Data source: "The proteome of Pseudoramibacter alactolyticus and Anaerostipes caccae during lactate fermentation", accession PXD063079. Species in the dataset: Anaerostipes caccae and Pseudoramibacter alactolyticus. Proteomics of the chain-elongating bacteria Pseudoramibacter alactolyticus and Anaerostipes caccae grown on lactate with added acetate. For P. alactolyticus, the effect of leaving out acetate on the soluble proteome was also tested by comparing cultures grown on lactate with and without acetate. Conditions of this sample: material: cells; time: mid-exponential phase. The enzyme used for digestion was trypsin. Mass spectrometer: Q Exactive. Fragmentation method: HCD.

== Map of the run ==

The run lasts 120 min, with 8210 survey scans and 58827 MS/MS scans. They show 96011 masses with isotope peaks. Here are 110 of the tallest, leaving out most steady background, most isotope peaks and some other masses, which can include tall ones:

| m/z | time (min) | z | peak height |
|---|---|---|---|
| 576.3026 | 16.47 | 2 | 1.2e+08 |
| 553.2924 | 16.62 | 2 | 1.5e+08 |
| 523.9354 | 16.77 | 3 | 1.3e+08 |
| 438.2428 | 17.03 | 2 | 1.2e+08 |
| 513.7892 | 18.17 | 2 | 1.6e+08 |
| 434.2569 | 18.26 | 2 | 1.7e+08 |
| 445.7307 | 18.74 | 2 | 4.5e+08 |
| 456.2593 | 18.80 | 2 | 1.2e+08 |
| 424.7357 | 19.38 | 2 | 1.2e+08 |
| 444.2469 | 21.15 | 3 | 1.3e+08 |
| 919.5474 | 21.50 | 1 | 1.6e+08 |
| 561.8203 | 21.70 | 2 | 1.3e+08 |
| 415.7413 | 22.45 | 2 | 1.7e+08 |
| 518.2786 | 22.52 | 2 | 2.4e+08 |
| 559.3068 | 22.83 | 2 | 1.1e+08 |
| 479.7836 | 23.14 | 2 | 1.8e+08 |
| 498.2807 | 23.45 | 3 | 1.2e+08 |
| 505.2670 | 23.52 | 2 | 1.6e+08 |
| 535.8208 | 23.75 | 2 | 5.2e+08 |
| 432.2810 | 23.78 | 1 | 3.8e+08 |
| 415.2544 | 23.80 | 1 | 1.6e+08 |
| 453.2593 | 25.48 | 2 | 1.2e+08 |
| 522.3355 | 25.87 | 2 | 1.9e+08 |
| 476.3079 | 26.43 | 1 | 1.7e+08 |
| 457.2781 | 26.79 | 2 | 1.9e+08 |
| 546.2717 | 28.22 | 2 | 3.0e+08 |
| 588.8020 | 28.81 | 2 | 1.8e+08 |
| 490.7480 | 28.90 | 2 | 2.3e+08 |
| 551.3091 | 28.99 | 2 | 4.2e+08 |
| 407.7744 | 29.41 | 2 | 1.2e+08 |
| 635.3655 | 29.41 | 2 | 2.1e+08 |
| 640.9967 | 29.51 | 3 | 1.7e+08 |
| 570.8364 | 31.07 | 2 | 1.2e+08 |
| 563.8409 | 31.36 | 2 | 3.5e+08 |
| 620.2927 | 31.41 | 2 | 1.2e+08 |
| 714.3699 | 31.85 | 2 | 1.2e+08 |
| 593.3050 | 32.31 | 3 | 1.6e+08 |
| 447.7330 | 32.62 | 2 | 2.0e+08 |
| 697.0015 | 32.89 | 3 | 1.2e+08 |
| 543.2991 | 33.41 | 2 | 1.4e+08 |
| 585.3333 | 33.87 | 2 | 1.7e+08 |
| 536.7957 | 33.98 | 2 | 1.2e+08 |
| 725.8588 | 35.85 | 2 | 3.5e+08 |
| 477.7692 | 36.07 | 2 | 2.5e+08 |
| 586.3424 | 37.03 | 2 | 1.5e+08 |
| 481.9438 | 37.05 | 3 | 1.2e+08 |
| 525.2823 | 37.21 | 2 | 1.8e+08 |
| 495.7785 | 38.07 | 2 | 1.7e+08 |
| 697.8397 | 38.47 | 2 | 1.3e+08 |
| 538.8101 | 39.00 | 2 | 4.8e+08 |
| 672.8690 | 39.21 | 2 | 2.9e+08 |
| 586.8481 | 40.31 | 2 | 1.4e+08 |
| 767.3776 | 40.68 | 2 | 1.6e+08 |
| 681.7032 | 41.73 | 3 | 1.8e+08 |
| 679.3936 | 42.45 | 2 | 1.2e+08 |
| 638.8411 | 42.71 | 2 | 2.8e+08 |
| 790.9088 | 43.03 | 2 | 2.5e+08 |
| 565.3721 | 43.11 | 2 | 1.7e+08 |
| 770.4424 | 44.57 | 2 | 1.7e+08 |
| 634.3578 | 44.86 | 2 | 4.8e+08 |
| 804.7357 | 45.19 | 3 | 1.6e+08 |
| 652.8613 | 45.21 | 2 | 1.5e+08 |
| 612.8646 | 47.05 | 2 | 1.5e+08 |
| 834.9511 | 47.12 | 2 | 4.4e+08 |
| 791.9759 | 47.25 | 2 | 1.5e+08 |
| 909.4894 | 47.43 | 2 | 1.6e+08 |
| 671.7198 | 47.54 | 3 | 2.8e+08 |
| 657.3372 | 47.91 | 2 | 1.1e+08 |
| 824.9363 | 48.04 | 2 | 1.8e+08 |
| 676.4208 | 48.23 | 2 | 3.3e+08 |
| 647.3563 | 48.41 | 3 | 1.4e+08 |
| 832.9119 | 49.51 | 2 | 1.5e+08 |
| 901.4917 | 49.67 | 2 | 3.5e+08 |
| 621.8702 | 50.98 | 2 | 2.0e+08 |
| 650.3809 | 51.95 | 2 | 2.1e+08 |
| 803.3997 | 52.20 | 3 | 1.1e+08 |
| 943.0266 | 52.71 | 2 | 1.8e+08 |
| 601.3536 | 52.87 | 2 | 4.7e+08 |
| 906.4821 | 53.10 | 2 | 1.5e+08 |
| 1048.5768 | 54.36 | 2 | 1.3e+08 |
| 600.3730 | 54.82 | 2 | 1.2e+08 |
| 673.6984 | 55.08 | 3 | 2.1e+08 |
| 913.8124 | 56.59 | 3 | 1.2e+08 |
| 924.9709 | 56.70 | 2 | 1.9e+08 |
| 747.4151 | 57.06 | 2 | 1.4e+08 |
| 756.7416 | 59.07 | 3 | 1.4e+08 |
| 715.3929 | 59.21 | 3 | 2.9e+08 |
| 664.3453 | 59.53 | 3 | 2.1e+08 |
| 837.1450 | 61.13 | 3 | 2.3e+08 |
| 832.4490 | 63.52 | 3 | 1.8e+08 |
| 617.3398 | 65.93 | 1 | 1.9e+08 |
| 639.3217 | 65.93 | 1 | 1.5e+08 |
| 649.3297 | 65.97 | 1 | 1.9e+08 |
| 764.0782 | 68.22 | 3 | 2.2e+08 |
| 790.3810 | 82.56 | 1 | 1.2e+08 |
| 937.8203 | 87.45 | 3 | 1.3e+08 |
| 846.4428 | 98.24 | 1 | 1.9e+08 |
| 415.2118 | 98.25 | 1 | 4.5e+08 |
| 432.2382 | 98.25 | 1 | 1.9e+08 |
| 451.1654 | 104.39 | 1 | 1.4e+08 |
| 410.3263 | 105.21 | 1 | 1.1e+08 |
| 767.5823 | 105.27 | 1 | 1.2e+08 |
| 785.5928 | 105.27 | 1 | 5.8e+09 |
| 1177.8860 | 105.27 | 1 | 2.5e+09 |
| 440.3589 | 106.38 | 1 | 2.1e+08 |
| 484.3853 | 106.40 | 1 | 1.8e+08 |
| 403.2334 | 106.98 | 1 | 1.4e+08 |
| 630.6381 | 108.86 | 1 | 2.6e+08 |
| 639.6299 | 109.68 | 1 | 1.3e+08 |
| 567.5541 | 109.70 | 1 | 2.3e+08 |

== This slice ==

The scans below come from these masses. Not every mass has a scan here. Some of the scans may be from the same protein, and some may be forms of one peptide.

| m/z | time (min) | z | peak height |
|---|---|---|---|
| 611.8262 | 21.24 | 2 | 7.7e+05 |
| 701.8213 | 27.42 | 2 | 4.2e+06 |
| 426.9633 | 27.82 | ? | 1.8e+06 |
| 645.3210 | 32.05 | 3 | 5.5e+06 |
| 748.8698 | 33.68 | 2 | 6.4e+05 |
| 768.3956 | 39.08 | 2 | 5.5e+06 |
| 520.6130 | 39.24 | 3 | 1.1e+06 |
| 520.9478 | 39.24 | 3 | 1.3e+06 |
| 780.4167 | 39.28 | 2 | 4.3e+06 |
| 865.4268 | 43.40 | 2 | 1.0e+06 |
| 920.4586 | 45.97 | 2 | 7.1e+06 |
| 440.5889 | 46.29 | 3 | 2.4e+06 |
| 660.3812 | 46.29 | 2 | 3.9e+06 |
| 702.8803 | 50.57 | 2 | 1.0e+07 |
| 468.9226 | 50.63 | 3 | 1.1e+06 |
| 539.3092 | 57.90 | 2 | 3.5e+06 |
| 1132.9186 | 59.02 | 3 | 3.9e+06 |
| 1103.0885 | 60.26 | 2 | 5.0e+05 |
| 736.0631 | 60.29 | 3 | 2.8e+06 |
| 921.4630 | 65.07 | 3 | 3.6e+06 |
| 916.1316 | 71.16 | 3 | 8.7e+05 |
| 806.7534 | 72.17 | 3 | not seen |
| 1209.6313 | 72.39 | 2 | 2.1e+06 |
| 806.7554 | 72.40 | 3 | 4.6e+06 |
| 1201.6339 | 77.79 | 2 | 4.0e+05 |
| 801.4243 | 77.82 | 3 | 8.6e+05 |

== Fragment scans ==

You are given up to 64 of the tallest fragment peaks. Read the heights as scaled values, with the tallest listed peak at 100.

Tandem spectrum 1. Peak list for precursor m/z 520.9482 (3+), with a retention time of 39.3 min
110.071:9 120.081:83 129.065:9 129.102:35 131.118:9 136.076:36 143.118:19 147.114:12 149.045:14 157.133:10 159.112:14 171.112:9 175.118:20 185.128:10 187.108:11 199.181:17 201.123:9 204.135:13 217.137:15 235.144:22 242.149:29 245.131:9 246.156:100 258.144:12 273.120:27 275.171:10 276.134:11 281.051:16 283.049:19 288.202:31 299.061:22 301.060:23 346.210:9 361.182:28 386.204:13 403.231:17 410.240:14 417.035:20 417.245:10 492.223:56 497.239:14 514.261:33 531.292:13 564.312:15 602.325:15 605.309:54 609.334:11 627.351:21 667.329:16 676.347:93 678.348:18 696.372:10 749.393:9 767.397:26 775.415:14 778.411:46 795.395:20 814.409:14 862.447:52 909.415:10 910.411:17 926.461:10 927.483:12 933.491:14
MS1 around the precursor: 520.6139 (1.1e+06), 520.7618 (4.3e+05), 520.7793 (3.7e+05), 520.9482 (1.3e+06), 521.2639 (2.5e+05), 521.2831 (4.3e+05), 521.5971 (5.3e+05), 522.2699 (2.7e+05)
Marked peaks:
175.118 → y1 +R
246.156 → y2 +A
361.182 → y3 +D
492.223 → y4 +M
605.309 → y5 +L
676.347 → y6 +A
775.415 → y7 +V
862.447 → y8 +S
933.491 → y9 +A
242.149 → b2 +LQ
386.204 → b4 +SG
514.261 → b5 +Q
627.351 → b6 +I
497.239 → b5-NH3
609.334 → b6-H2O
767.397 → b8-H2O
143.118 → internal VA-CO
157.133 → internal IA-CO
159.112 → internal SV-CO
171.112 → internal VA
185.128 → internal IA
187.108 → internal SV
217.137 → internal LM-CO
245.131 → internal LM
258.144 → internal ASV
273.120 → internal QSG
Interpretation: LQSGQIASVALMDAR isolated at M+1
Estimated probability: 99%

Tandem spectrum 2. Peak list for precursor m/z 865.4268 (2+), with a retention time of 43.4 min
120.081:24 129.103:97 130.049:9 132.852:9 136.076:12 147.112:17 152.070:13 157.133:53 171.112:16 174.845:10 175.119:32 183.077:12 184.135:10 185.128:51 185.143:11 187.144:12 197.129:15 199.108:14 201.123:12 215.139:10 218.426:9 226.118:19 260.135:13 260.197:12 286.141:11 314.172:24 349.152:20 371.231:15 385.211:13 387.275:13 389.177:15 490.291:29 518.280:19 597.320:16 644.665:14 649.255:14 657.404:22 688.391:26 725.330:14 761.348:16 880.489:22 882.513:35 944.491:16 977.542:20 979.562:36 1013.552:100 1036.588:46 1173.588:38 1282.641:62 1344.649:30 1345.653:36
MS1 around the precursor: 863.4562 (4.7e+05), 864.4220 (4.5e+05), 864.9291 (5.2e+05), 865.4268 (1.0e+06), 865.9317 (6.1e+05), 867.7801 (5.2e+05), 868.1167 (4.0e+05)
Marked peaks:
147.112 → y1 +K
260.197 → y2 +L
518.280 → y4 +EE
688.391 → y6 +AV
1013.552 → y9 +PLD
1173.588 → y10 +C[+57.0215]
1344.649 → y12 +GN
185.128 → b2 +AI
314.172 → b3 +E
385.211 → b4 +A
129.103 → y1-H2O
371.231 → y3-H2O
157.133 → a2
286.141 → internal DAV
1345.653 → y12 M+1
Interpretation: AIEAGNC[+57.0215]PLDAVEELK isolated at M+1
Estimated probability: 90%
Also possible: AIEAGN[+0.9840]C[+57.0215]PLDAVEELK (10%)
Either deamidation, or the instrument picked a heavier isotope.

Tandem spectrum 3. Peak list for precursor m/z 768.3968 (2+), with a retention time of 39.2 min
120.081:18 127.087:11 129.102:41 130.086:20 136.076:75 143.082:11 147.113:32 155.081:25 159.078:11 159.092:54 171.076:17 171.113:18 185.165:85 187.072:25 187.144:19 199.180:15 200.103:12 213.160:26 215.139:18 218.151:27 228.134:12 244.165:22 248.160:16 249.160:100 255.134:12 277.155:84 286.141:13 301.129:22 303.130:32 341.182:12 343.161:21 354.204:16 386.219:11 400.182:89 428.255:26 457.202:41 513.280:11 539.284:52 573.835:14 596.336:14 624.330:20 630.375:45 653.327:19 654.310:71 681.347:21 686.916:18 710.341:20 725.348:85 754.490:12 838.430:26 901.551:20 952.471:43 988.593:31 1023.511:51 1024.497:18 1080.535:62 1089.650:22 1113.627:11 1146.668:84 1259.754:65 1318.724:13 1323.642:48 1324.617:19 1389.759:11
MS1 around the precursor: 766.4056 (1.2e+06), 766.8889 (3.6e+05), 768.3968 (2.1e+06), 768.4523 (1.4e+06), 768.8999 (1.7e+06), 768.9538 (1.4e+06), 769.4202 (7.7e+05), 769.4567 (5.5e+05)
Marked peaks:
147.113 → y1 +K
248.160 → y2 +T
539.284 → y5 +GYA
654.310 → y6 +N[+0.9840]
725.348 → y7 +A
838.430 → y8 +I
952.471 → y9 +N
1023.511 → y10 +A
1323.642 → y13 +GGW
213.160 → b2 +VL
513.280 → b5 +GGW
129.102 → y1-H2O
130.086 → y1-NH3
185.165 → a2
228.134 → internal LGG
301.129 → internal GGW
136.076 → imm Y
159.092 → imm W
Interpretation: VLGGWANIAN[+0.9840]GYATK
Estimated probability: 98%

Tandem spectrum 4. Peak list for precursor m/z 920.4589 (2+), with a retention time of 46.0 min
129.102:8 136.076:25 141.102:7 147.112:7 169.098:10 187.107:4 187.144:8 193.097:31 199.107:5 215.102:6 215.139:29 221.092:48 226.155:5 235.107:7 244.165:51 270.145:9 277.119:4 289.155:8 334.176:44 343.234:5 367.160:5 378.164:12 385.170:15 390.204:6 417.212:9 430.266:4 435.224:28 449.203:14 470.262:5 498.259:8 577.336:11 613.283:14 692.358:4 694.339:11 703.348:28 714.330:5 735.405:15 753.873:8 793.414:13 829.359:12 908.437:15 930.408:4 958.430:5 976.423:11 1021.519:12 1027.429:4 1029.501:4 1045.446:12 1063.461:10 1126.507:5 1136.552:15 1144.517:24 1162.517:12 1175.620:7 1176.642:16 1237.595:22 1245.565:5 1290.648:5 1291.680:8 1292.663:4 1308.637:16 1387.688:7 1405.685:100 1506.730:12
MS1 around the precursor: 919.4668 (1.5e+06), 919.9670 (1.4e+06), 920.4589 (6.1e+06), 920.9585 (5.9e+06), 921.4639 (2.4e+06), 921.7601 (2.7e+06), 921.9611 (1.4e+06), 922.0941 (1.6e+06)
Marked peaks:
147.112 → y1 +K
244.165 → y2 +P
343.234 → y3 +V
430.266 → y4 +S
577.336 → y5 +F
692.358 → y6 +D
793.414 → y7 +T
908.437 → y8 +D
1021.519 → y9 +I
1136.552 → y10 +D
1237.595 → y11 +T
1308.637 → y12 +A
1405.685 → y13 +P
703.348 → y13++
1506.730 → y14 +T
753.873 → y14++
221.092 → b2 +GY
334.176 → b3 +L
435.224 → b4 +T
129.102 → y1-H2O
226.155 → y2-H2O
694.339 → y13-H2O++
417.212 → b4-H2O
1245.565 → b12-H2O
193.097 → a2
141.102 → internal PA-CO
169.098 → internal PA
187.107 → internal SV
187.144 → internal LT-CO
199.107 → internal TP
215.139 → internal LT
235.107 → internal FS
270.145 → internal TPA
385.170 → internal PATD
449.203 → internal DFSV
498.259 → internal PATDI
613.283 → internal PATDID
136.076 → imm Y
Interpretation: GYLTPATDIDTDFSVPK
Estimated probability: 99%

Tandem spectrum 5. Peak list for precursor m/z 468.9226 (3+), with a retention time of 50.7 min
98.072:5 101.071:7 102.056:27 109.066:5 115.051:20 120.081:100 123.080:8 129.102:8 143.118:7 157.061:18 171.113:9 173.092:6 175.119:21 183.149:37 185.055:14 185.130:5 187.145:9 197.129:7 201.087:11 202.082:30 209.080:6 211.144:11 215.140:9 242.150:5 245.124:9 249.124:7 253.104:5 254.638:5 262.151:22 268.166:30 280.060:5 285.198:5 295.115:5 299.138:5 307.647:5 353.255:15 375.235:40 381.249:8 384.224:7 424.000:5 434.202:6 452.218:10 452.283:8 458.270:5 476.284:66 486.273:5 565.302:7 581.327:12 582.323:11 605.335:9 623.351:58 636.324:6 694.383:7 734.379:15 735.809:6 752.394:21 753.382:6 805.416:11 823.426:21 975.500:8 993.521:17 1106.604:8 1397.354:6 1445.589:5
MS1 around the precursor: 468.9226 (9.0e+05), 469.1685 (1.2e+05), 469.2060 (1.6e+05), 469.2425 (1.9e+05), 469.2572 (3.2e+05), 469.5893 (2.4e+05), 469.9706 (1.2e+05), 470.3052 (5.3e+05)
Marked peaks:
175.119 → y1 +R
262.151 → y2 +S
375.235 → y3 +L
476.284 → y4 +T
623.351 → y5 +F
752.394 → y6 +E
823.426 → y7 +A
202.082 → b2 +SN
299.138 → b3 +P
582.323 → b6 +LGL
245.124 → y2-NH3
458.270 → y4-H2O
605.335 → y5-H2O
734.379 → y6-H2O
805.416 → y7-H2O
185.055 → b2-NH3
452.218 → b5-NH3
565.302 → b6-NH3
143.118 → internal LG-CO
171.113 → internal LG
173.092 → internal AE-CO
183.149 → internal PL-CO
185.130 → internal LA
187.145 → internal TL-CO
197.129 → internal TL-H2O
201.087 → internal AE
211.144 → internal PL
215.140 → internal TL
242.150 → internal GLA
249.124 → internal FT
268.166 → internal PLG
381.249 → internal PLGL
581.327 → internal PLGLAE
102.056 → imm E
120.081 → imm F
Interpretation: SNPLGLAEFTLSR
Estimated probability: 99%

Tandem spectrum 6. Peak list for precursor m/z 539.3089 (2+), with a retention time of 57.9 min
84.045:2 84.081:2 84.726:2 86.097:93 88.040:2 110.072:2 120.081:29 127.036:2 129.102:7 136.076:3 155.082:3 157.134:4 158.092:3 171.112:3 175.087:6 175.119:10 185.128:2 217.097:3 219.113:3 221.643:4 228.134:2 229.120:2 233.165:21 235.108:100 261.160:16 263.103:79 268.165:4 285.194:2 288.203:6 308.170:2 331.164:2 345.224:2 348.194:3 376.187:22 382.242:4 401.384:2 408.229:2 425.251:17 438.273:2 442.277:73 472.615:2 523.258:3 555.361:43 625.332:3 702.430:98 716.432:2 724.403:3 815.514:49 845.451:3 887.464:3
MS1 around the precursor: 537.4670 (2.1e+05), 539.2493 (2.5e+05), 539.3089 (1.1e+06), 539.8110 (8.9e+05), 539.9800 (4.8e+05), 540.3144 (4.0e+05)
Marked peaks:
175.119 → y1 +R
288.203 → y2 +I
345.224 → y3 +G
442.277 → y4 +P
221.643 → y4++
555.361 → y5 +L
702.430 → y6 +F
815.514 → y7 +L
263.103 → b2 +DF
376.187 → b3 +L
523.258 → b4 +F
158.092 → y1-NH3
425.251 → y4-NH3
88.040 → a1
235.108 → a2
348.194 → a3
155.082 → internal PG
171.112 → internal GI
233.165 → internal FL-CO
261.160 → internal FL
268.165 → internal LPG
408.229 → internal FLF
86.097 → imm L/I
120.081 → imm F
Interpretation: DFLFLPGIR
Estimated probability: 99%

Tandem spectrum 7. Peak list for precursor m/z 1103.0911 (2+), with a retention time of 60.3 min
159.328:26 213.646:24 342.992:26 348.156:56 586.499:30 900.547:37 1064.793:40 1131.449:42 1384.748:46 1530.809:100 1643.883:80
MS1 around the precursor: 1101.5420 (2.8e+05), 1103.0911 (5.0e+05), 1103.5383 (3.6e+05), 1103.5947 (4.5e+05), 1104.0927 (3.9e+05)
Marked peaks:
900.547 → y7
1530.809 → y13
1643.883 → y14 +L
348.156 → b3 +EFA
Interpretation: EFALTLGELTDDEREIILK
Estimated probability: 60%

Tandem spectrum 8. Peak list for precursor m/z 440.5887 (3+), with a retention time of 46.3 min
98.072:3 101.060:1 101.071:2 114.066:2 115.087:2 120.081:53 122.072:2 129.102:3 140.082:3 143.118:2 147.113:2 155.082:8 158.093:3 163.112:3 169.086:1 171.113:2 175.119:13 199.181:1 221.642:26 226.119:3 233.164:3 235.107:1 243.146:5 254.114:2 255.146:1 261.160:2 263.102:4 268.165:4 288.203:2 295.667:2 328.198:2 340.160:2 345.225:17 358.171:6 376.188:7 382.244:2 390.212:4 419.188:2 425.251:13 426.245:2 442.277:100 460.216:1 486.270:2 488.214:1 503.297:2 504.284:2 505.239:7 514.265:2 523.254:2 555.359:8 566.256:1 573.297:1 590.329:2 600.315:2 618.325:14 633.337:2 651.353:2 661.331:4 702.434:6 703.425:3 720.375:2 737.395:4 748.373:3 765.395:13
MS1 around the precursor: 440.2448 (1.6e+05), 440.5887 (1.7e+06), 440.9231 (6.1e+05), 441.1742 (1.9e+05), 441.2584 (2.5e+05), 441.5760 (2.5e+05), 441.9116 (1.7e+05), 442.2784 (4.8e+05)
Against scan 6, this peptide measures about 242.14 Da heavier. Recurring here: that scan's y1, y2, y3, y4, y4++, y5 and y6. Shifted by that mass: scan 6's b2 to 505.239 (b4 here), b3 to 618.325 (b5 here), b4 to 765.395 (b6 here).
Marked peaks:
175.119 → y1 +R
288.203 → y2 +I
345.225 → y3 +G
442.277 → y4 +P
221.642 → y4++
555.359 → y5 +L
702.434 → y6 +F
243.146 → b2 +NK
358.171 → b3 +D
505.239 → b4 +F
618.325 → b5 +L
765.395 → b6 +F
158.093 → y1-NH3
328.198 → y3-NH3
425.251 → y4-NH3
226.119 → b2-NH3
340.160 → b3-H2O
488.214 → b4-NH3
600.315 → b5-H2O
748.373 → b6-NH3
590.329 → a5
737.395 → a6
143.118 → internal GI-CO
155.082 → internal PG
171.113 → internal GI
233.164 → internal FL-CO
235.107 → internal DF-CO
261.160 → internal FL
263.102 → internal DF
268.165 → internal LPG
376.188 → internal DFL
504.284 → internal KDFL
523.254 → internal DFLF
120.081 → imm F
Interpretation: NKDFLFLPGIR
Estimated probability: 99%

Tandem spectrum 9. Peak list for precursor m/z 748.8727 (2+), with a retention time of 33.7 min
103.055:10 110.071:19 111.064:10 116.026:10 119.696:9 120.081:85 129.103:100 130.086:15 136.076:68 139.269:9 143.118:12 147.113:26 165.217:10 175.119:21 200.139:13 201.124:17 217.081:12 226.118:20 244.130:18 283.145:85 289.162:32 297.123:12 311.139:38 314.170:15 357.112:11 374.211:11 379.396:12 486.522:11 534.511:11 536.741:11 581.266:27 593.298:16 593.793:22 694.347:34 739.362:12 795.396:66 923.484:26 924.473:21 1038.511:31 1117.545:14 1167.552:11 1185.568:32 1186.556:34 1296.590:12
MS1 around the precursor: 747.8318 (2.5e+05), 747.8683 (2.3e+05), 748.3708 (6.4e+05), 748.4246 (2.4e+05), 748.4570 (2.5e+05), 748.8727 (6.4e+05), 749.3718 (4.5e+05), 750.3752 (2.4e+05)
Marked peaks:
175.119 → y1 +R
289.162 → y2 +N
581.266 → y4 +YE
694.347 → y5 +I
795.396 → y6 +T
923.484 → y7 +K
1038.511 → y8 +D
1185.568 → y9 +F
593.298 → y9++
311.139 → b2 +YF
283.145 → a2
739.362 → parent-H2O++
244.130 → internal DK
120.081 → imm F
136.076 → imm Y
Interpretation: YFFDKTIYENR isolated at M+1
Estimated probability: 90%

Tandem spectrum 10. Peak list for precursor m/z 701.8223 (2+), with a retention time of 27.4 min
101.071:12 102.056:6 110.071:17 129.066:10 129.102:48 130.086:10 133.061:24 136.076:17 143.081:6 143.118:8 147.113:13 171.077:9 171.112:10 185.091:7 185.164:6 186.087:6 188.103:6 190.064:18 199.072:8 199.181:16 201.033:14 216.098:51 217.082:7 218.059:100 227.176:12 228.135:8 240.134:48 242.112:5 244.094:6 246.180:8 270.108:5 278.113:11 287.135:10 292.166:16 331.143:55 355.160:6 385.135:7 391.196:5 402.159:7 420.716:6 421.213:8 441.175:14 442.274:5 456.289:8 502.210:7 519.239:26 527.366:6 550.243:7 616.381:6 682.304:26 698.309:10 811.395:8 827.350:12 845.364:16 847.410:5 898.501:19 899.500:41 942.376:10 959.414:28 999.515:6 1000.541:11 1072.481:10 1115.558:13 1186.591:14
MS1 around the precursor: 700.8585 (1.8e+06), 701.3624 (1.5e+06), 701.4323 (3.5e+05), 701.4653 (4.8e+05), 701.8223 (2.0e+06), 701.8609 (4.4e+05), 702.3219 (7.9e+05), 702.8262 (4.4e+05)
Marked peaks:
133.061 → y1 +N
519.239 → y4 +KEE
682.304 → y5 +Y
845.364 → y6 +Y
959.414 → y7 +N
1072.481 → y8 +I
218.059 → b2 +GC[+57.0215]
331.143 → b3 +L
244.094 → y2-H2O
502.210 → y4-NH3
827.350 → y6-H2O
942.376 → y7-NH3
190.064 → a2
391.196 → internal INY
441.175 → internal NYY
102.056 → imm E
136.076 → imm Y
Interpretation: GC[+57.0215]LINYYKEEN
Estimated probability: 99%

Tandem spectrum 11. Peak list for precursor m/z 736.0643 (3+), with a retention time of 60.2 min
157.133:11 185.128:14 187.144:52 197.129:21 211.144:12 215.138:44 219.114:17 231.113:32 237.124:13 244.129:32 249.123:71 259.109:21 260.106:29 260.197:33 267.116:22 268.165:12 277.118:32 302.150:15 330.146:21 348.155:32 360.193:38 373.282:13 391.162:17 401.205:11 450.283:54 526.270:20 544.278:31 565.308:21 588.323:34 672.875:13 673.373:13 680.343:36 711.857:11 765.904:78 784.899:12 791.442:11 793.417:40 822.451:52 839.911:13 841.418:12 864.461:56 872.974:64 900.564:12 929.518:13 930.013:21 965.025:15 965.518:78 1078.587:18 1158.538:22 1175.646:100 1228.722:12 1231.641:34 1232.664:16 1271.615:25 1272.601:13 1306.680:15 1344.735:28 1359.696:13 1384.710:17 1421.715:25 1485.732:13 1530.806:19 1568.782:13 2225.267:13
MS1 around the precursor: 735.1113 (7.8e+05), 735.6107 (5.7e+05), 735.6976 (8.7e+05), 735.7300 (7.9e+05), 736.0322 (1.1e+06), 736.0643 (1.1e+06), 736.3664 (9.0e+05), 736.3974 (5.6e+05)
Marked peaks:
260.197 → y2 +LK
373.282 → y3 +I
187.144 → y3++
900.564 → y7
1231.641 → y10 +TDD
1344.735 → y11 +L
672.875 → y11++
1530.806 → y13 +GE
765.904 → y13++
822.451 → y14++ +L
872.974 → y15++ +T
929.518 → y16++ +L
965.025 → y17++ +A
277.118 → b2 +EF
348.155 → b3 +A
864.461 → y15-NH3++
259.109 → b2-H2O
330.146 → b3-H2O
544.278 → b5-H2O
249.123 → a2
157.133 → internal AL-CO
185.128 → internal AL
197.129 → internal LT-H2O
215.138 → internal LT
219.114 → internal FA
401.205 → internal TLGE
673.373 → y11++ M+1
930.013 → y16++ M+1
Interpretation: EFALTLGELTDDEREIILK isolated at M+1
Estimated probability: 99%

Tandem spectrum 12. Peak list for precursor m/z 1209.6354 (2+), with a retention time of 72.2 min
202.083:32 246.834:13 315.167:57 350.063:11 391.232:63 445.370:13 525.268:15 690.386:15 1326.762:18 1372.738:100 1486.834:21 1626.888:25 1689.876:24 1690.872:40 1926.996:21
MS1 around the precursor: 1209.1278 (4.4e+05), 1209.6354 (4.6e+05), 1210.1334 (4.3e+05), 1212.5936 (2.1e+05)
Marked peaks:
391.232 → y3 +PFK
690.386 → y6 +GEL
1372.738 → y12
1689.876 → y15 +GM[+15.9949]L
202.083 → b2 +SN
315.167 → b3 +L
525.268 → b5-NH3
1690.872 → y15 M+1
Interpretation: SNLINWGM[+15.9949]LPLTIEEGELPFK isolated at M+1
Estimated probability: 90%

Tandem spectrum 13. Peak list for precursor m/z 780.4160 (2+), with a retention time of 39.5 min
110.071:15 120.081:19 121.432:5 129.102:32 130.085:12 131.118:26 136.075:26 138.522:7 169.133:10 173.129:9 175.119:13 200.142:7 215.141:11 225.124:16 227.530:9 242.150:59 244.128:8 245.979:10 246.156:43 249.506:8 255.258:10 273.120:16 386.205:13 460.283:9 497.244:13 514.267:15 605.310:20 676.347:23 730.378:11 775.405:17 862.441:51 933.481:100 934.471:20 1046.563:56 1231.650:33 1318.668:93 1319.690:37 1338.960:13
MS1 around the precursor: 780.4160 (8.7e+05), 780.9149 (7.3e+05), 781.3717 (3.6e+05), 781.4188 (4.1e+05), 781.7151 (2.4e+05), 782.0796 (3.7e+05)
Marked peaks:
175.119 → y1 +R
246.156 → y2 +A
605.310 → y5 +LMD
676.347 → y6 +A
775.405 → y7 +V
862.441 → y8 +S
933.481 → y9 +A
1046.563 → y10 +I
1231.650 → y12 +GQ
1318.668 → y13 +S
242.150 → b2 +LQ
386.205 → b4 +SG
514.267 → b5 +Q
225.124 → b2-NH3
497.244 → b5-NH3
273.120 → internal QSG
Interpretation: LQSGQIASVALMDAR
Estimated probability: 99%

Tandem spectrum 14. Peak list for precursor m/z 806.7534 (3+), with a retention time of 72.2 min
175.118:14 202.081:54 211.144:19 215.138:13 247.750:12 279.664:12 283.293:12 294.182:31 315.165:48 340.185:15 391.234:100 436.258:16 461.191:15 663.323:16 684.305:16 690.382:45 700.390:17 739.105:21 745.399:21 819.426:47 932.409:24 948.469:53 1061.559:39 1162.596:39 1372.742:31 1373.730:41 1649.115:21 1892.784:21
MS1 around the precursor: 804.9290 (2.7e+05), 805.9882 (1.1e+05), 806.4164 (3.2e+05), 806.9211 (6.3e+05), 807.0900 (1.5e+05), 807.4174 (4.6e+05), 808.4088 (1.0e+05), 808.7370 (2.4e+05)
Marked peaks:
294.182 → y2 +FK
391.234 → y3 +P
690.382 → y6 +GEL
819.426 → y7 +E
948.469 → y8 +E
1061.559 → y9 +I
1162.596 → y10 +T
1372.742 → y12 +PL
202.081 → b2 +SN
315.165 → b3 +L
211.144 → internal LP
215.138 → internal LT
340.185 → internal ELP
Interpretation: SNLINWGM[+15.9949]LPLTIEEGELPFK isolated at M+1
Estimated probability: 75%
Also possible: SNLINW[+15.9949]GMLPLTIEEGELPFK isolated at M+1 (20%)
The doubt is over which residue is modified.

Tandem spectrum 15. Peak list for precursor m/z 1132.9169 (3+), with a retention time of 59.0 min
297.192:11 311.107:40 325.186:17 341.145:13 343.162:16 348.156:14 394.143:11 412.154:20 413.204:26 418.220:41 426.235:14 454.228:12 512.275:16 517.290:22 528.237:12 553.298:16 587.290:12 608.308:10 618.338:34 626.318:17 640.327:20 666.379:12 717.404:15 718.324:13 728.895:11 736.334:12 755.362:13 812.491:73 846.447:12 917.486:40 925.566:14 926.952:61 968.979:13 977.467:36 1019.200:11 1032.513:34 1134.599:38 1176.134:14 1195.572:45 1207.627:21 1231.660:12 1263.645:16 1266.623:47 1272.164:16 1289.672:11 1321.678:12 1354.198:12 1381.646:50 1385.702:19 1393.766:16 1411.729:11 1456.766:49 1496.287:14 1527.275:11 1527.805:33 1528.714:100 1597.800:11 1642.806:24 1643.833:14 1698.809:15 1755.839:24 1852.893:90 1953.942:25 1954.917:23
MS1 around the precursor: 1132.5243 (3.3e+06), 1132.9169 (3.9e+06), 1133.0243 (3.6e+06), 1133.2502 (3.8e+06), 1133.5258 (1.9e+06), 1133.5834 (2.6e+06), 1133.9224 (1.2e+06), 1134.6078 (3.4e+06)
Marked peaks:
812.491 → y7
925.566 → y8 +L
1456.766 → y13
728.895 → y13++
1207.627 → y21++
1385.702 → y24++ +EVQ
1527.275 → y27++ +PSV
343.162 → b4
626.318 → b7 +PSV
755.362 → b8 +E
608.308 → b7-H2O
1266.623 → b13-NH3
Interpretation: GVADPSVEVQFGPNIKDWPEM[+15.9949]SALPENLVLK isolated at M+1
Estimated probability: 55%

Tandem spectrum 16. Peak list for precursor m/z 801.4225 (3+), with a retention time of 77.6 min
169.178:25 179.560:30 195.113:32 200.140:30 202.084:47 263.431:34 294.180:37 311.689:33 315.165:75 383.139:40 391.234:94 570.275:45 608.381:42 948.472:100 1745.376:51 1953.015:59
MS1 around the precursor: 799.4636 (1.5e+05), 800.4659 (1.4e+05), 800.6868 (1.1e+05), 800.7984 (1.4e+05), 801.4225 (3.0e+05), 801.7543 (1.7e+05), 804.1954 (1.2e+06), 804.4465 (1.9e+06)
Marked peaks:
294.180 → y2 +FK
391.234 → y3 +P
948.472 → y8
202.084 → b2 +SN
315.165 → b3 +L
Interpretation: SNLINWGMLPLTIEEGELPFK isolated at M+1
Estimated probability: 85%

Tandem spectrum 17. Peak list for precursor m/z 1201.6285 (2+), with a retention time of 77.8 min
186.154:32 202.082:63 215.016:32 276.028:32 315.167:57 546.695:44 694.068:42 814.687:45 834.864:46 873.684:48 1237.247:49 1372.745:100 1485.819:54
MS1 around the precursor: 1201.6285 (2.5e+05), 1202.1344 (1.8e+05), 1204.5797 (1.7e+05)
Marked peaks:
1372.745 → y12
1485.819 → y13 +L
202.082 → b2 +SN
315.167 → b3 +L
Interpretation: SNLINWGMLPLTIEEGELPFK isolated at M+1
Estimated probability: 55%
Also possible: SNLIN[+0.9840]WGMLPLTIEEGELPFK (5%)
Either deamidation, or the instrument picked a heavier isotope.

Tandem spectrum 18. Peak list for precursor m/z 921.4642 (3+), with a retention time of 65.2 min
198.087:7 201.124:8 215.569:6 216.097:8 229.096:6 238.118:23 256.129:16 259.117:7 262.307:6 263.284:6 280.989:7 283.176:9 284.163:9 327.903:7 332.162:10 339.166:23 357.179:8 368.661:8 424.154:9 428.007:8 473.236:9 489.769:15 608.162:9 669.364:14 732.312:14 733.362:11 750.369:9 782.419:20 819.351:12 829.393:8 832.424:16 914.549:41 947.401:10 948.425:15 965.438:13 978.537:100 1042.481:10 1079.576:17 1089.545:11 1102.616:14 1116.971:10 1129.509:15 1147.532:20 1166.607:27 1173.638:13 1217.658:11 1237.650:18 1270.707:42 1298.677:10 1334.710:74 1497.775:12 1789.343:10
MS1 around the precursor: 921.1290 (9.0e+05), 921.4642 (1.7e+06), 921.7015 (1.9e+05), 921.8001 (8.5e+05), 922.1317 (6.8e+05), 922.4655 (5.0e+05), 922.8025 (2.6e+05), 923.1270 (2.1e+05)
Marked peaks:
782.419 → y6
978.537 → y8 +PV
489.769 → y8++
1079.576 → y9 +T
1166.607 → y10 +S
1237.650 → y11 +A
1334.710 → y12 +P
1497.775 → y13 +Y
216.097 → b3 +GAS
473.236 → b6 +IGS
965.438 → b10
1102.616 → y10-CH4SO
1270.707 → y12-CH4SO
198.087 → b3-H2O
947.401 → b10-H2O
1147.532 → b12-H2O
201.124 → internal SI
238.118 → internal PAS-H2O
256.129 → internal PAS
332.162 → internal YPA
357.179 → internal PAST
424.154 → internal FM[+15.9949]E
733.362 → internal PVFM[+15.9949]EL
Interpretation: GASIGSDEFTLSVYPASTPVFM[+15.9949]ELVK isolated at M+1
Estimated probability: 90%

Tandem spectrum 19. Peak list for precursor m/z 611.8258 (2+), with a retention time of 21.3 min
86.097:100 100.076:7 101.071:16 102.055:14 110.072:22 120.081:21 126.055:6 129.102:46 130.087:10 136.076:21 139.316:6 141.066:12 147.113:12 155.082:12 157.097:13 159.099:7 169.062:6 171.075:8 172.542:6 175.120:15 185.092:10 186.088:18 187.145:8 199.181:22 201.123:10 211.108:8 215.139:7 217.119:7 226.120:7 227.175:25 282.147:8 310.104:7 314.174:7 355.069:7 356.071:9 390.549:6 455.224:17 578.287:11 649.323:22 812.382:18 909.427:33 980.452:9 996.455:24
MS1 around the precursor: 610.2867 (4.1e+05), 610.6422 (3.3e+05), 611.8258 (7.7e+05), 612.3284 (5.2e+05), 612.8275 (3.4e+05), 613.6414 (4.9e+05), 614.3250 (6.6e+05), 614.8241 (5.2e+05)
Marked peaks:
175.120 → y1 +R
578.287 → y5
649.323 → y6 +A
812.382 → y7 +Y
909.427 → y8 +P
455.224 → y8++
996.455 → y9 +S
227.175 → b2 +LL
199.181 → a2
157.097 → internal SP-CO
185.092 → internal SP
201.123 → internal LS
86.097 → imm L/I
101.071 → imm Q
136.076 → imm Y
Interpretation: LLSPYATQSSR
Estimated probability: 99%

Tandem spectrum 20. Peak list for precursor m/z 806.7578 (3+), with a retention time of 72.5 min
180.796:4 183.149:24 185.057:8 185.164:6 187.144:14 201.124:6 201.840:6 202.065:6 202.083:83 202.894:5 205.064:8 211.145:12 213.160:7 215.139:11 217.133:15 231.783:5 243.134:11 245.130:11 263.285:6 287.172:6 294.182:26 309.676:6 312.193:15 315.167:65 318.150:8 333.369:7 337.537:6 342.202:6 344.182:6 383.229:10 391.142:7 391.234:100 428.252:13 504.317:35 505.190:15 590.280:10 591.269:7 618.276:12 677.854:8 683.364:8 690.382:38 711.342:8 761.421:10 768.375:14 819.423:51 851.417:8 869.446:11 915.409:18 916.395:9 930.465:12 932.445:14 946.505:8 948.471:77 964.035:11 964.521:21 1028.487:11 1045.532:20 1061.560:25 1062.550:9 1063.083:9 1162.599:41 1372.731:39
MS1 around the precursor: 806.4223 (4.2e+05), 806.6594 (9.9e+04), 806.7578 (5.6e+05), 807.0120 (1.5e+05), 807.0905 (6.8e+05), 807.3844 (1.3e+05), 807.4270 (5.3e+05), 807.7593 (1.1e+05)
Marked peaks:
294.182 → y2 +FK
391.234 → y3 +P
504.317 → y4 +L
690.382 → y6 +GE
819.423 → y7 +E
948.471 → y8 +E
1061.560 → y9 +I
1162.599 → y10 +T
1372.731 → y12 +PL
202.083 → b2 +SN
315.167 → b3 +L
428.252 → b4 +I
932.445 → b8
1045.532 → b9 +L
930.465 → y8-H2O
185.057 → b2-NH3
711.342 → b6-NH3
768.375 → b7-NH3
915.409 → b8-NH3
1028.487 → b9-NH3
287.172 → a3
183.149 → internal LP-CO
187.144 → internal LT-CO
205.064 → internal GM[+15.9949]
211.145 → internal LP
215.139 → internal LT
217.133 → internal PF-CO
243.134 → internal IE
245.130 → internal PF
312.193 → internal PLT
318.150 → internal GM[+15.9949]L
344.182 → internal TIE
391.142 → internal WGM[+15.9949]
505.190 → internal NWGM[+15.9949]
683.364 → internal PLTIEE
Interpretation: SNLINWGM[+15.9949]LPLTIEEGELPFK isolated at M+1
Estimated probability: 90%
Also possible: SNLINW[+15.9949]GMLPLTIEEGELPFK isolated at M+1 (5%)
The doubt is over which residue is modified.

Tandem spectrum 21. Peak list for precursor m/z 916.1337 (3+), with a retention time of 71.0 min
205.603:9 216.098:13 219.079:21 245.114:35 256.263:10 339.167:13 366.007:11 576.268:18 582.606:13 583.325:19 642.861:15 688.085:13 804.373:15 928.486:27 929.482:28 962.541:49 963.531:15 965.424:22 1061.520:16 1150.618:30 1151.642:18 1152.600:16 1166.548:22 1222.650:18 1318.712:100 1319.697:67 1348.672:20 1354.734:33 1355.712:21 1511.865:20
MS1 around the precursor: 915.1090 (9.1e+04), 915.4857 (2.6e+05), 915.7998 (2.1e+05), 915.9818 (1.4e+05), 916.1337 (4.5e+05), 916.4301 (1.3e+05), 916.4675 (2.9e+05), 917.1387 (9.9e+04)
Marked peaks:
962.541 → y8
1150.618 → y10 +ST
1318.712 → y12 +PA
216.098 → b3 +GAS
965.424 → b10
Interpretation: GASIGSDEFTLSVYPASTPVFMELVK isolated at M+1
Estimated probability: 60%

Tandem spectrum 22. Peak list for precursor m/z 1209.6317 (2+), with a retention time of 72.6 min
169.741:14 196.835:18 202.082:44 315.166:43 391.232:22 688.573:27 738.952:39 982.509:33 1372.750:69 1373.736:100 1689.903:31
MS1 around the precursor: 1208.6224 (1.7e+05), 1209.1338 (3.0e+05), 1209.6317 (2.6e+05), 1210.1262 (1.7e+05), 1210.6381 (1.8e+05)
Marked peaks:
391.232 → y3 +PFK
1372.750 → y12
1689.903 → y15 +GM[+15.9949]L
202.082 → b2 +SN
315.166 → b3 +L
Interpretation: SNLINWGM[+15.9949]LPLTIEEGELPFK isolated at M+1
Estimated probability: 85%

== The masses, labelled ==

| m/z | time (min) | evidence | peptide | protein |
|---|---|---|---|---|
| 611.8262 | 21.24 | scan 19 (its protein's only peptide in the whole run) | LLSPYATQSSR | Deoxyguanosinetriphosphate triphosphohydrolase-like protein (B0ME80) (rests on one peptide) |
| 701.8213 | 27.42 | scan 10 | GC[+57.0215]LINYYKEEN | Aconitase domain protein (B0MCB1) |
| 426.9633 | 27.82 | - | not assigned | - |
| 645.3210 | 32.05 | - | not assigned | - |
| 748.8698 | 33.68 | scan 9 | YFFDKTIYENR isolated at M+1 | Aconitase domain protein (B0MCB1) |
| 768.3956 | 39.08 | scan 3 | VLGGWANIAN[+0.9840]GYATK | Aconitase domain protein (B0MCB1) |
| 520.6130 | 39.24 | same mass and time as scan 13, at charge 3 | LQSGQIASVALMDAR | Aconitase domain protein (B0MCB1) |
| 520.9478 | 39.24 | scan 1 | LQSGQIASVALMDAR isolated at M+1 | Aconitase domain protein (B0MCB1) |
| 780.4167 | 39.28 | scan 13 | LQSGQIASVALMDAR | Aconitase domain protein (B0MCB1) |
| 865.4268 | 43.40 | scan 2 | AIEAGNC[+57.0215]PLDAVEELK isolated at M+1 | Aconitase domain protein (B0MCB1) |
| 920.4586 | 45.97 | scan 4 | GYLTPATDIDTDFSVPK | Aconitase domain protein (B0MCB1) |
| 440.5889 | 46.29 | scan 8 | NKDFLFLPGIR | Aconitase domain protein (B0MCB1) |
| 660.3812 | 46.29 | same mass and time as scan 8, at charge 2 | NKDFLFLPGIR | Aconitase domain protein (B0MCB1) |
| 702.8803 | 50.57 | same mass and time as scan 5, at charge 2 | SNPLGLAEFTLSR | Aconitase domain protein (B0MCB1) |
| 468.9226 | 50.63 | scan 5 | SNPLGLAEFTLSR | Aconitase domain protein (B0MCB1) |
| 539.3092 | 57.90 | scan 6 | DFLFLPGIR | Aconitase domain protein (B0MCB1) |
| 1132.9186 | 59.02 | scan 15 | GVADPSVEVQFGPNIKDWPEM[+15.9949]SALPENLVLK isolated at M+1 (uncertain) | Aconitase domain protein (B0MCB1), if the peptide is right |
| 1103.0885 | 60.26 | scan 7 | EFALTLGELTDDEREIILK (uncertain) | Aconitase domain protein (B0MCB1), if the peptide is right |
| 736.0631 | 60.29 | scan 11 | EFALTLGELTDDEREIILK isolated at M+1 | Aconitase domain protein (B0MCB1) |
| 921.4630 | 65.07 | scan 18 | GASIGSDEFTLSVYPASTPVFM[+15.9949]ELVK isolated at M+1 | Aconitase domain protein (B0MCB1) |
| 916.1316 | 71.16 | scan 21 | GASIGSDEFTLSVYPASTPVFMELVK isolated at M+1 (uncertain) | Aconitase domain protein (B0MCB1), if the peptide is right |
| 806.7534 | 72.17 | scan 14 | SNLINWGM[+15.9949]LPLTIEEGELPFK isolated at M+1 (site uncertain) | Aconitase domain protein (B0MCB1) |
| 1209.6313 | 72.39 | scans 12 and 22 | SNLINWGM[+15.9949]LPLTIEEGELPFK isolated at M+1 | Aconitase domain protein (B0MCB1) |
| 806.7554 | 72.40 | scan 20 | SNLINWGM[+15.9949]LPLTIEEGELPFK isolated at M+1 (site uncertain) | Aconitase domain protein (B0MCB1) |
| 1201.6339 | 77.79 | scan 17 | SNLINWGMLPLTIEEGELPFK isolated at M+1 (uncertain) | Aconitase domain protein (B0MCB1), if the peptide is right |
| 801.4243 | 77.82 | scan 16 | SNLINWGMLPLTIEEGELPFK isolated at M+1 | Aconitase domain protein (B0MCB1) |

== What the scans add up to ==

- Scans 1, 2, 3, 4, 5, 6, 8, 9, 10, 11, 12, 13, 14, 16, 18, 20 and 22: 12 peptides of Aconitase domain protein (ANACAC_01202, B0MCB1, Anaerostipes caccae). These scans cover residues 384-409, 460-474, 484-511, 573-585, 603-618, 662-676, 680-711 and 733-762 of its 762 residues. Scans 7, 15, 17 and 21 may belong here too.